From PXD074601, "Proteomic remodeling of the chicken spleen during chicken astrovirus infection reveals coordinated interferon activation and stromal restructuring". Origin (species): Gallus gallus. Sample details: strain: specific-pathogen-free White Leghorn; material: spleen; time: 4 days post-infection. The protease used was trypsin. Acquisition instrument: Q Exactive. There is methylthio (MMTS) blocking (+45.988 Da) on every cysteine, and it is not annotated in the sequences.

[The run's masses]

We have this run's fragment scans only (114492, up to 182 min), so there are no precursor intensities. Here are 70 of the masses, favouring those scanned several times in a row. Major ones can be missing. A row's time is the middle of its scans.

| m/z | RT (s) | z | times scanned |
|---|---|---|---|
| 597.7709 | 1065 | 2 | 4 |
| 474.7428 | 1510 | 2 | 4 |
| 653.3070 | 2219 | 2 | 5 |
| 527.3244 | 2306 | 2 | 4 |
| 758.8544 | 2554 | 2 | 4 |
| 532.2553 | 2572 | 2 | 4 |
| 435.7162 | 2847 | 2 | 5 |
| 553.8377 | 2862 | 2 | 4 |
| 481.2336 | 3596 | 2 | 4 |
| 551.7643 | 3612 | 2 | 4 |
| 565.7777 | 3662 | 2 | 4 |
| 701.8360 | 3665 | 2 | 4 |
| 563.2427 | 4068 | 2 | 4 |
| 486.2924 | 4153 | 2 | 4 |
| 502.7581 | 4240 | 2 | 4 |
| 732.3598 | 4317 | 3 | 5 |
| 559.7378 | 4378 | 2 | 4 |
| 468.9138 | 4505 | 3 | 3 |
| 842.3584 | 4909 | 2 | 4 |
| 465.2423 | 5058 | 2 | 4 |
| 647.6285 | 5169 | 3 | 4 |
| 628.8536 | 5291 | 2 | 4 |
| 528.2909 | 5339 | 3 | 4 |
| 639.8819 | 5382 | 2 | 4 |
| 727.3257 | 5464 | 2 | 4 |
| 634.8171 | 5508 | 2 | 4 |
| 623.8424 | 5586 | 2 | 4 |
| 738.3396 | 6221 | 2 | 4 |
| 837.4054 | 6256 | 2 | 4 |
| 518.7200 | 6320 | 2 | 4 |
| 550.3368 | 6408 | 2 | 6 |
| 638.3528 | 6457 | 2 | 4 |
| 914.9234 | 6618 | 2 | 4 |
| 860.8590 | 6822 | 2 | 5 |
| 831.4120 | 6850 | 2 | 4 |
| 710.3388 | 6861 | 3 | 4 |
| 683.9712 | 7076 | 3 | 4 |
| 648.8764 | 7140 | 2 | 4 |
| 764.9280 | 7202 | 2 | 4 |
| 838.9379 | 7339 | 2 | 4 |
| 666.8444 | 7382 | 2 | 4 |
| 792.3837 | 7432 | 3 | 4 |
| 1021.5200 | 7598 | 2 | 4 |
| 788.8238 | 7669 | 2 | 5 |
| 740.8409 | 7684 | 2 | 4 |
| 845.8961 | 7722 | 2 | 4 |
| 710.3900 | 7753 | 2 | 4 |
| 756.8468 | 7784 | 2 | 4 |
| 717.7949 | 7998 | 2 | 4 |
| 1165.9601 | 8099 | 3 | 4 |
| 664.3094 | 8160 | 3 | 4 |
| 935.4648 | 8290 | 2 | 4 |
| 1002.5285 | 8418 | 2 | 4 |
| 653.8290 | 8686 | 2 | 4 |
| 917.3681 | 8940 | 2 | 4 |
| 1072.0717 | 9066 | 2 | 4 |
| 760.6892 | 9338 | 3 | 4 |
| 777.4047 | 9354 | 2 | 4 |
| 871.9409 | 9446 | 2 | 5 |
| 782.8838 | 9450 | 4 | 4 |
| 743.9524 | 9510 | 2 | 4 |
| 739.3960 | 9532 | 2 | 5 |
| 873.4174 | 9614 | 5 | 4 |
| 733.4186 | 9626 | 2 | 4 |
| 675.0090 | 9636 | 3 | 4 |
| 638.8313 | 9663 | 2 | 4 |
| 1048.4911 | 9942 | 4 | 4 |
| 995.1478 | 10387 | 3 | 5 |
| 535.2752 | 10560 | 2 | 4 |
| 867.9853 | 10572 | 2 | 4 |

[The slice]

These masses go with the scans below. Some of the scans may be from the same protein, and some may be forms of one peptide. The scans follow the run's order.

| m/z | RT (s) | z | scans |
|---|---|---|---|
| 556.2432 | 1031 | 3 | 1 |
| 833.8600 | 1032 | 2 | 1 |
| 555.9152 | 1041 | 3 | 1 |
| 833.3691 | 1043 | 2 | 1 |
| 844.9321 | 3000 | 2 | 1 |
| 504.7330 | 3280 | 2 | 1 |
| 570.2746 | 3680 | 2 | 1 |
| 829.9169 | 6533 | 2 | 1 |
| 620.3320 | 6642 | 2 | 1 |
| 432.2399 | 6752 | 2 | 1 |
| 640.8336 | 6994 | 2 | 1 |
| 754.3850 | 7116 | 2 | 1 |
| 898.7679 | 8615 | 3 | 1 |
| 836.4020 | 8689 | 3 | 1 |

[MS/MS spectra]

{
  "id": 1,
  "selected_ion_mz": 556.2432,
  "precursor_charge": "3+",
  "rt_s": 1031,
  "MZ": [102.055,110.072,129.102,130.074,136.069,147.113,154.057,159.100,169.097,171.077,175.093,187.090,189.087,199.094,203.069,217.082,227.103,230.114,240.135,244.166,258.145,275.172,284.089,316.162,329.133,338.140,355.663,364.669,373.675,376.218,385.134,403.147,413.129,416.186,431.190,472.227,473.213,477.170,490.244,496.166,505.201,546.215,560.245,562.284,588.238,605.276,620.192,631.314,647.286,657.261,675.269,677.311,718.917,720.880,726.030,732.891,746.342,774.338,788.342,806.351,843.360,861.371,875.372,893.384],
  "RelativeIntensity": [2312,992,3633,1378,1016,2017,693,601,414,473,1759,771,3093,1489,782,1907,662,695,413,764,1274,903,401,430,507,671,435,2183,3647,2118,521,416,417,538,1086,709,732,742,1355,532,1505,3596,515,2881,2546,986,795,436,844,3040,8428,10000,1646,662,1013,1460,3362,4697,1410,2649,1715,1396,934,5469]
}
Plausible peptides:
  DSGRGDSVSEN[Deamidated]GETQK [0.99]
Source protein: Programmed cell death protein 4 (PDCD4, Q98TX3)
Peaks accounted for: 102.055 imm E, 129.102 y_1-H2O, 147.113 y_1, 189.087 int(SE-CO), 203.069 b_2, 217.082 int(SE), 230.114 int(TQ), 258.145 y_2-NH3, 275.172 y_2, 329.133 b_7-H2O^2+, 338.140 b_7^2+, 376.218 y_3, 403.147 int(N[Deamidated]GET), 416.186 b_4, 431.190 b_9^2+, 473.213 b_5, 560.245 a_6, 562.284 y_5, 588.238 b_6, 657.261 b_7-H2O, 675.269 b_7, 677.311 y_6, 746.342 a_8, 774.338 b_8, 788.342 y_7-H2O, 806.351 y_7, 843.360 b_9-H2O, 861.371 b_9, 875.372 y_8-H2O, 893.384 y_8

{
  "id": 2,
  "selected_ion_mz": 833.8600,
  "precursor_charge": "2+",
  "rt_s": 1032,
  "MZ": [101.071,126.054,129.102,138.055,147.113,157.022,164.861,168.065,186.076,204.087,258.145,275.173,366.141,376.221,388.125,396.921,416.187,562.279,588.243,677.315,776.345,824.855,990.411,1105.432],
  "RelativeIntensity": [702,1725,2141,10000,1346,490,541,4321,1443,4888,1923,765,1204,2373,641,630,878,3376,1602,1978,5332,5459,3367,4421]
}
Same neutral mass as scan 1, in a different charge state and at about the same time. Recurring here: scan 1's b_4, b_6, y_1, y_2, y_3, y_5 and y_6.
Plausible peptides:
  DSGRGDSVSEN[Deamidated]GETQK [0.99]
Source protein: Programmed cell death protein 4 (PDCD4, Q98TX3)
Peaks accounted for: 101.071 imm Q, 129.102 y_1-H2O, 147.113 y_1, 258.145 y_2-NH3, 275.173 y_2, 376.221 y_3, 416.187 b_4, 562.279 y_5, 588.243 b_6, 677.315 y_6, 776.345 y_15^2+, 824.855 precursor-H2O^2+, 990.411 b_10, 1105.432 b_11

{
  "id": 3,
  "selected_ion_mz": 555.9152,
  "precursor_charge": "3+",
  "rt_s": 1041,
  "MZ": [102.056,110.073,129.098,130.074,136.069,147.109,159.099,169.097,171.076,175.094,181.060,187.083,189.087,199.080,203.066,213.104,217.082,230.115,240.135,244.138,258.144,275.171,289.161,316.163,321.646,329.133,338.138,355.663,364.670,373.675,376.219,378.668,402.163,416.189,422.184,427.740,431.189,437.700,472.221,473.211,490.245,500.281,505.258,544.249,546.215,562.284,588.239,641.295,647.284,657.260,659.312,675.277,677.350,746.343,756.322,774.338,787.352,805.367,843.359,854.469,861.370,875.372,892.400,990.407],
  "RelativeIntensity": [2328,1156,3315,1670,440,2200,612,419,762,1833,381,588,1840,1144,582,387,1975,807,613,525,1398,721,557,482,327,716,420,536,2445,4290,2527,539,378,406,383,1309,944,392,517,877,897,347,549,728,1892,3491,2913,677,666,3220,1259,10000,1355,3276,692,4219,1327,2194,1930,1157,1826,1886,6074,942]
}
Against scan 2, this peptide measures about 0.98 Da lighter. Recurring here: scan 2's b_4, b_6, b_10, y_2, y_3 and y_5.
Plausible peptides:
  DSGRGDSVSENGETQK [0.99]
Source protein: Programmed cell death protein 4 (PDCD4, Q98TX3)
Peaks accounted for: 102.056 imm E, 189.087 int(SE-CO), 203.066 b_2, 217.082 int(SE), 230.115 int(TQ), 258.144 y_2-NH3, 275.171 y_2, 329.133 b_7-H2O^2+, 338.138 b_7^2+, 376.219 y_3, 378.668 b_8-H2O^2+, 402.163 int(NGET), 416.189 b_4, 422.184 b_9-H2O^2+, 431.189 b_9^2+, 437.700 y_8-H2O^2+, 473.211 b_5, 505.258 y_4, 562.284 y_5, 588.239 b_6, 657.260 b_7-H2O, 746.343 a_8, 756.322 b_8-H2O, 774.338 b_8, 787.352 y_7-H2O, 805.367 y_7, 843.359 b_9-H2O, 861.370 b_9, 875.372 y_8-NH3, 892.400 y_8, 990.407 b_10

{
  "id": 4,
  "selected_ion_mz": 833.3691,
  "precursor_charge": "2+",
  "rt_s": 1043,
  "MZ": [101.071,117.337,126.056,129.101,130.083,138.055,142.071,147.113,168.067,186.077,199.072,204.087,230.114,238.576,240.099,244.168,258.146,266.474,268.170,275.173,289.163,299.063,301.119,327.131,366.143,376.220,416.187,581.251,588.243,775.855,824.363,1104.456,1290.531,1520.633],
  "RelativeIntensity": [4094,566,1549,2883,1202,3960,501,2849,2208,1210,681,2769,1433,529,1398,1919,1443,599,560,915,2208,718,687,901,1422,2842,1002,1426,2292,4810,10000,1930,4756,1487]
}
Same neutral mass as scan 3, at another charge and at about the same time. Recurring here: scan 3's b_4, b_6, y_2 and y_3.
Plausible peptides:
  DSGRGDSVSENGETQK [0.99]
Source protein: Programmed cell death protein 4 (PDCD4, Q98TX3)
Peaks accounted for: 101.071 imm Q, 129.101 y_1-H2O, 147.113 y_1, 230.114 int(TQ), 258.146 y_2-NH3, 275.173 y_2, 376.220 y_3, 416.187 b_4, 581.251 b_12^2+, 588.243 b_6, 775.855 y_15^2+, 824.363 precursor-H2O^2+, 1104.456 b_11, 1290.531 b_13

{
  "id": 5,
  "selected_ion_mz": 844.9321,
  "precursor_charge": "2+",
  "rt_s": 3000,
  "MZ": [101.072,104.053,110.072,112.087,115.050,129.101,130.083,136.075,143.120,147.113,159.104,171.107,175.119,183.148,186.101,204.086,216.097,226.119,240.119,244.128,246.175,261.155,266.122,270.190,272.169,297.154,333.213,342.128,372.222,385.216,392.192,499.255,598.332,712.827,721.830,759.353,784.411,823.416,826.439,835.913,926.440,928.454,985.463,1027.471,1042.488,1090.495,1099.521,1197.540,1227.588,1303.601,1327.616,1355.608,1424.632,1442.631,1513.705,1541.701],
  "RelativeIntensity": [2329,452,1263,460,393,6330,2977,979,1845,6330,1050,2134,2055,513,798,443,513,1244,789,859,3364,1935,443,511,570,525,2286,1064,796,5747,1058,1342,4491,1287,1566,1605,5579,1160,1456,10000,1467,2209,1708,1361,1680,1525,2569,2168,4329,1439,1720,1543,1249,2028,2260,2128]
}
Plausible peptides:
  RIDNVWGSGGGQQSVK at M+1 [0.99]
Source protein: Programmed cell death protein 4 (PDCD4, Q98TX3)
Peaks accounted for: 112.087 imm R-NH3, 115.050 int(GG), 129.101 y_1-H2O, 130.083 y_1-NH3, 147.113 y_1, 216.097 int(QS), 246.175 y_2, 270.190 b_2, 333.213 y_3, 385.216 b_3, 499.255 b_4, 598.332 b_5, 712.827 b_14-H2O^2+, 721.830 b_14^2+, 784.411 b_6, 823.416 b_7-H2O, 835.913 precursor-NH3^2+, 928.454 b_8, 985.463 b_9, 1042.488 b_10, 1099.521 b_11, 1227.588 b_12, 1424.632 b_14-H2O, 1513.705 y_15-H2O

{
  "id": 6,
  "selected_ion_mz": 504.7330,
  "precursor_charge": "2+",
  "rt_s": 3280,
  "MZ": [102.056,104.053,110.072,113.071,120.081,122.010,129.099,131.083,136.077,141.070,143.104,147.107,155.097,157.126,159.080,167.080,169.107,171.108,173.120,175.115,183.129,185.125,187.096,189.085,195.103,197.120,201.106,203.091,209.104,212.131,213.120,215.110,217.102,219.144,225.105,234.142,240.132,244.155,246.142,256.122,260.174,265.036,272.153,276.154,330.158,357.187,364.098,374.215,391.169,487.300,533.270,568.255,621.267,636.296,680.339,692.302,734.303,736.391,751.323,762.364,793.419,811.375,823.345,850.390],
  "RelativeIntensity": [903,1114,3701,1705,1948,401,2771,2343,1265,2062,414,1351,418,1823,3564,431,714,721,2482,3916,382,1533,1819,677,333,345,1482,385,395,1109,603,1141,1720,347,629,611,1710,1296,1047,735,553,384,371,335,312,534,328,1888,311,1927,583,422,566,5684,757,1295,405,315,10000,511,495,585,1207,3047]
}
Plausible peptides:
  GTVDCIQAR [0.99]
Source protein: a variant or close relative of Programmed cell death protein 4 (PDCD4, Q98TX3)
Peaks accounted for: 131.083 a_2, 240.132 b_3-H2O, 244.155 y_4^2+, 357.187 y_3-NH3, 364.098 int(VDC), 374.215 y_3, 487.300 y_4, 636.296 y_5, 734.303 y_6-NH3, 751.323 y_6, 850.390 y_7

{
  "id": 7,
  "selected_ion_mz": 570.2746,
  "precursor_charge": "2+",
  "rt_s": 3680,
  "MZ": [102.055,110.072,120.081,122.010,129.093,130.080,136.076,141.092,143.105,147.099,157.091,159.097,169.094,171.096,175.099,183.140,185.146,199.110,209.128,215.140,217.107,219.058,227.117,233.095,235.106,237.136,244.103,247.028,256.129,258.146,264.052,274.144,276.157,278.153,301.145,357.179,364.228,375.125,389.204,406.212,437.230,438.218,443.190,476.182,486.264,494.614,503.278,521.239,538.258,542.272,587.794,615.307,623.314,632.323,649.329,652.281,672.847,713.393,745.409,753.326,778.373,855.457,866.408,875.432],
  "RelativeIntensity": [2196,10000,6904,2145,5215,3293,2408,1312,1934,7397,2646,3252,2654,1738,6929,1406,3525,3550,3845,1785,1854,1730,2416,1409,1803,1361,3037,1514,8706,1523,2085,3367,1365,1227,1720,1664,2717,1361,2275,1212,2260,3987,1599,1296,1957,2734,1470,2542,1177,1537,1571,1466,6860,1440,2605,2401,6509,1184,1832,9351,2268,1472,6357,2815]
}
Plausible peptides:
  SSVITMDQMK [0.99]
Source protein: Programmed cell death protein 4 (PDCD4, Q98TX3)
Peaks accounted for: 256.129 b_3-H2O, 278.153 y_2, 406.212 y_3, 521.239 y_4, 652.281 y_5, 753.326 y_6, 866.408 y_7

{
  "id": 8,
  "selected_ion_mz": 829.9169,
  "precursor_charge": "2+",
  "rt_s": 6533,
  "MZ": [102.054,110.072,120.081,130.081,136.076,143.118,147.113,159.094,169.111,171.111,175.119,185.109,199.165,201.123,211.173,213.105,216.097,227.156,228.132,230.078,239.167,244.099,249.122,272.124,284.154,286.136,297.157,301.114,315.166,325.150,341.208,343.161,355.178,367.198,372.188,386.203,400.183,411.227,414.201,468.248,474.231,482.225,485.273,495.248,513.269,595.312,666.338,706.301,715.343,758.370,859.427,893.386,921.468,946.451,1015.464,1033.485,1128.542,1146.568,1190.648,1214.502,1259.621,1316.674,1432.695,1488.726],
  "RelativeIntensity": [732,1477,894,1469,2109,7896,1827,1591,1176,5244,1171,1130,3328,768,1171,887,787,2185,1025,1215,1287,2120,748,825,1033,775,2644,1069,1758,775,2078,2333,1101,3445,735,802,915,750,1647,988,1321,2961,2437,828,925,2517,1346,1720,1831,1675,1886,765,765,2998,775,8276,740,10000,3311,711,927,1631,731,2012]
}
Plausible peptides:
  AVGDGILSSTYIDGYK [0.99]
Source protein: Programmed cell death protein 4 (PDCD4, Q98TX3)
Peaks accounted for: 136.076 imm Y, 143.118 a_2, 147.113 y_1, 171.111 b_2, 201.123 int(LS), 228.132 b_3, 230.078 int(GDG), 272.124 int(VGD), 315.166 a_4, 325.150 b_4-H2O, 343.161 b_4, 367.198 y_3, 372.188 a_5, 400.183 b_5, 482.225 y_4, 485.273 a_6, 513.269 b_6, 595.312 y_5, 758.370 y_6, 859.427 y_7, 946.451 y_8, 1015.464 y_9-H2O, 1033.485 y_9, 1146.568 y_10, 1316.674 y_12, 1488.726 y_14

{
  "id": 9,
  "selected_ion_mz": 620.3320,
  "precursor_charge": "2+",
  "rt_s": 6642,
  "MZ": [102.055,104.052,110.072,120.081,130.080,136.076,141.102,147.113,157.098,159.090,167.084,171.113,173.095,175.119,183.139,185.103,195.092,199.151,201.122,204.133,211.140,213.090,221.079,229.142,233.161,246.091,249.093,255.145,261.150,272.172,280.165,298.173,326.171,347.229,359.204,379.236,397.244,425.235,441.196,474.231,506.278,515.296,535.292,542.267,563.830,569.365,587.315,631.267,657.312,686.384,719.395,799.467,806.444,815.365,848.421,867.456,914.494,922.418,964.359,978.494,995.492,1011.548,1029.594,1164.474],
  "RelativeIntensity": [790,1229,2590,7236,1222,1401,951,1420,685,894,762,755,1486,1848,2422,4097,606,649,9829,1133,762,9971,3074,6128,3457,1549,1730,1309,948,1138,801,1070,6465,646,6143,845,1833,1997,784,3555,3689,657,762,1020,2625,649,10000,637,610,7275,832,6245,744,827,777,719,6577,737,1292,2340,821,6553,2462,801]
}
Plausible peptides:
  DLPDLVLDSPR [0.99]
Source protein: Programmed cell death protein 4 (PDCD4, Q98TX3)
Peaks accounted for: 175.119 y_1, 201.122 a_2, 255.145 y_2-NH3, 272.172 y_2, 298.173 a_3, 326.171 b_3, 359.204 y_3, 441.196 b_4, 474.231 y_4, 506.278 y_9^2+, 587.315 y_5, 686.384 y_6, 799.467 y_7, 914.494 y_8, 1011.548 y_9

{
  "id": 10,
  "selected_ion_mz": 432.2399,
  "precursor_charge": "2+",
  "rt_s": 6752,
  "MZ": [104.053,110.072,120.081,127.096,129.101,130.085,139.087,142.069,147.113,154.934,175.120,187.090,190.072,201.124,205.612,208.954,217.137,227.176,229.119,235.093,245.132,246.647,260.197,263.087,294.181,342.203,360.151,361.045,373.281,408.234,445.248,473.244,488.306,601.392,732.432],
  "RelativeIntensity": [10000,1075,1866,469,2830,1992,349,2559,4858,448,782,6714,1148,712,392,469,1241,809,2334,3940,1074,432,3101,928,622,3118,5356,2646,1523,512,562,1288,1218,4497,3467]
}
Plausible peptides:
  MMLDLLK [0.99]
Source protein: Programmed cell death protein 4 (PDCD4, Q98TX3)
Peaks accounted for: 104.053 imm M, 129.101 y_1-H2O, 130.085 y_1-NH3, 147.113 y_1, 201.124 int(LD-CO), 217.137 int(ML-CO), 227.176 int(LL), 229.119 int(LD), 235.093 a_2, 245.132 int(ML), 260.197 y_2, 263.087 b_2, 342.203 int(LDL), 373.281 y_3, 473.244 int(MLDL), 488.306 y_4, 601.392 y_5, 732.432 y_6

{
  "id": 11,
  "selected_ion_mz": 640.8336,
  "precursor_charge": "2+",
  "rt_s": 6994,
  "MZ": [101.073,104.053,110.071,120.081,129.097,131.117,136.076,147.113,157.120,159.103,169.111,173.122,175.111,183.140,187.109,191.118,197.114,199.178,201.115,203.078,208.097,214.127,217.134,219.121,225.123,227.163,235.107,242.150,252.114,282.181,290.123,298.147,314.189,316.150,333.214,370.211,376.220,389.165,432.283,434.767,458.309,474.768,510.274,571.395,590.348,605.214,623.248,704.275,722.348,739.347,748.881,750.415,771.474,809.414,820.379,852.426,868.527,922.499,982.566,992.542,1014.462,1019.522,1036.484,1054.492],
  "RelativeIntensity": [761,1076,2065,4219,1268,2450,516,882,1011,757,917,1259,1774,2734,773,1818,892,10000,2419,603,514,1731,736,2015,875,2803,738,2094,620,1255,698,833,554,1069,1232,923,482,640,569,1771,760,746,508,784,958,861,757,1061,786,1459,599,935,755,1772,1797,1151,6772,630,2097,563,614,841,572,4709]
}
Plausible peptides:
  LISDLCGTVVSK [0.99]
Source protein: Programmed cell death protein 4 (PDCD4, Q98TX3)
Peaks accounted for: 147.113 y_1, 199.178 a_2, 316.150 int(ISD), 333.214 y_3, 432.283 y_4, 590.348 y_6, 739.347 y_7, 852.426 y_8, 1036.484 y_10-H2O, 1054.492 y_10

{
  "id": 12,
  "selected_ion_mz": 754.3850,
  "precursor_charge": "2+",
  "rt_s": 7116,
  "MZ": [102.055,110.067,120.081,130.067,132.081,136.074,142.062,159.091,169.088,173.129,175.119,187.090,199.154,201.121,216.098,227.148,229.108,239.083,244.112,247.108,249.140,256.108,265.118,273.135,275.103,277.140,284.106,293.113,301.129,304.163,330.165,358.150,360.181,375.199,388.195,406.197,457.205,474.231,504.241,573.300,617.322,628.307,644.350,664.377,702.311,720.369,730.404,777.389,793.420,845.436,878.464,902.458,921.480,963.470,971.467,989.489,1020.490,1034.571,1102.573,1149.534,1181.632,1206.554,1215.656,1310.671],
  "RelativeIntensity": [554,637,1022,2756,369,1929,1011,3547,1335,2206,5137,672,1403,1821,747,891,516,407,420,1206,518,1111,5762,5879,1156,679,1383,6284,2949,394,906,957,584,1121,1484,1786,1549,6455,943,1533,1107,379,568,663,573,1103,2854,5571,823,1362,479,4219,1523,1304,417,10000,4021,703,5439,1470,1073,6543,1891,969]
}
Plausible peptides:
  EYLLSGDLLEAER [0.99]
Source protein: Programmed cell death protein 4 (PDCD4, Q98TX3)
Peaks accounted for: 102.055 a_1, 136.074 imm Y, 173.129 int(LS-CO), 175.119 y_1, 201.121 int(LS), 265.118 a_2, 275.103 b_2-H2O, 293.113 b_2, 304.163 y_2, 375.199 y_3, 406.197 b_3, 504.241 y_4, 617.322 y_5, 730.404 y_6, 845.436 y_7, 902.458 y_8, 989.489 y_9, 1102.573 y_10, 1215.656 y_11
Probably mixed in: NWGEGWGFVPSDR, 2+, precursor 753.84. Ions: 301.129 b_2, 358.150 b_3, 474.231 y_4, 573.300 y_5, 720.369 y_6, 777.389 y_7, 963.470 y_8, 1020.490 y_9, 1149.534 y_10, 1206.554 y_11

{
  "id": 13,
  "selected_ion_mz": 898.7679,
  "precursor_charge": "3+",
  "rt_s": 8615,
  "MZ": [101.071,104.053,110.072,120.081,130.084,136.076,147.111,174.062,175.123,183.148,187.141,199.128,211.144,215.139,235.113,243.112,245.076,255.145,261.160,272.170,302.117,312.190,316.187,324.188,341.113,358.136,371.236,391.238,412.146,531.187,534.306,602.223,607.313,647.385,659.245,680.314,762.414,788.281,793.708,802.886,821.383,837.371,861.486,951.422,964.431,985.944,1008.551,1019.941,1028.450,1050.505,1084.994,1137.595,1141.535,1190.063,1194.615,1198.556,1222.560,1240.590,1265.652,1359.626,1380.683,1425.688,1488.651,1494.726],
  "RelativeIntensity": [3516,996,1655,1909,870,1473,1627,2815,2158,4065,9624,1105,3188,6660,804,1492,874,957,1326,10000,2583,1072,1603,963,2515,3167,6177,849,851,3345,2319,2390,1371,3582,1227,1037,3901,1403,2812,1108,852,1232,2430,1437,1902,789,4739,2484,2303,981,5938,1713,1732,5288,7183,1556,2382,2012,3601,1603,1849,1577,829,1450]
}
Plausible peptides:
  TLTPIIQEYFEHGDTNEVSEMLK [0.99]
Source protein: Programmed cell death protein 4 (PDCD4, Q98TX3)
Peaks accounted for: 101.071 imm Q, 104.053 imm M, 110.072 imm H, 120.081 imm F, 130.084 y_1-NH3, 136.076 imm Y, 147.111 y_1, 187.141 a_2, 215.139 b_2, 312.190 int(LTP), 316.187 b_3, 391.238 y_3, 607.313 y_5, 680.314 y_12^2+, 793.708 y_20^3+, 964.431 y_16^2+, 1019.941 y_17-NH3^2+, 1028.450 y_17^2+, 1050.505 y_9, 1084.994 y_18^2+, 1141.535 y_19^2+, 1190.063 y_20^2+, 1222.560 y_11, 1240.590 y_21^2+, 1359.626 y_12, 1488.651 y_13

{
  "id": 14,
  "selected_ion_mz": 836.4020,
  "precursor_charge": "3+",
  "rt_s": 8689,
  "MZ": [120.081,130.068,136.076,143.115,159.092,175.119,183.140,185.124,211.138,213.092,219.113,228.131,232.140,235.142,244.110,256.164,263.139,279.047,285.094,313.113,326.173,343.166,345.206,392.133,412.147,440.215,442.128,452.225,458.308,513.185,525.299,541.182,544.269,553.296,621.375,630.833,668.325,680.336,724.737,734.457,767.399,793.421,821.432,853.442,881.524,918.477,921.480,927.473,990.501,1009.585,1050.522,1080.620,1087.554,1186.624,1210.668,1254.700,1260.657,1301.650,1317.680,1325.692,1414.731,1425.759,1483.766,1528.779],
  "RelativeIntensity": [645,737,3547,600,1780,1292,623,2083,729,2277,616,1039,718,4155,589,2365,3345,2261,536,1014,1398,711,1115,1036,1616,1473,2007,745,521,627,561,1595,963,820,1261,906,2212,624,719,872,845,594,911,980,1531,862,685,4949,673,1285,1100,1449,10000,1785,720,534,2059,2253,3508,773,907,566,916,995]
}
Plausible peptides:
  VYCEIPDINLDVPHSYSVLER [0.99]
Source protein: Programmed cell death protein 4 (PDCD4, Q98TX3)
Peaks accounted for: 136.076 imm Y, 175.119 y_1, 235.142 a_2, 263.139 b_2, 279.047 int(CE), 326.173 int(IPD), 392.133 int(CEI), 440.215 int(PDIN), 513.185 a_4, 541.182 b_4, 553.296 int(PDINL), 668.325 int(PDINLD), 821.432 y_14^2+, 853.442 y_7, 918.477 y_16-H2O^2+, 927.473 y_16^2+, 990.501 y_8, 1087.554 y_9, 1186.624 y_10, 1301.650 y_11, 1414.731 y_12, 1528.779 y_13
Probably mixed in: WGTDEAQFIYILGR, 2+, precursor 834.92. Ions: 232.140 y_2, 244.110 b_2, 458.308 y_4, 621.375 y_5, 734.457 y_6, 881.524 y_7, 1009.585 y_8, 1080.620 y_9

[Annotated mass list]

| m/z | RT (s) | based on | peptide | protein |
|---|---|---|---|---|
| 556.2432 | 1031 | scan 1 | DSGRGDSVSEN[Deamidated]GETQK | PDCD4 |
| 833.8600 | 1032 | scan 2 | DSGRGDSVSEN[Deamidated]GETQK | PDCD4 |
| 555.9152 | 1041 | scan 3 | DSGRGDSVSENGETQK | PDCD4 |
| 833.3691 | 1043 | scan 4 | DSGRGDSVSENGETQK | PDCD4 |
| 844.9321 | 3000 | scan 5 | RIDNVWGSGGGQQSVK at M+1 | PDCD4 |
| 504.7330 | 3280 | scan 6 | GTVDCIQAR | a variant or close relative of PDCD4 |
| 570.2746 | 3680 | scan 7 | SSVITMDQMK | PDCD4 |
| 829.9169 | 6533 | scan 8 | AVGDGILSSTYIDGYK | PDCD4 |
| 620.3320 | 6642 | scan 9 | DLPDLVLDSPR | PDCD4 |
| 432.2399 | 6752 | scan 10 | MMLDLLK | PDCD4 |
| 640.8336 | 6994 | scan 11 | LISDLCGTVVSK | PDCD4 |
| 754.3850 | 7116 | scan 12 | EYLLSGDLLEAER | PDCD4 |
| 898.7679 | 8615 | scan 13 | TLTPIIQEYFEHGDTNEVSEMLK | PDCD4 |
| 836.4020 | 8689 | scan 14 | VYCEIPDINLDVPHSYSVLER | PDCD4 |

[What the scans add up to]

- Scans 1, 2, 3, 4, 5, 6, 7, 8, 9, 10, 11, 12, 13 and 14: 11 peptides of Programmed cell death protein 4 (PDCD4, Q98TX3) or of its close relatives.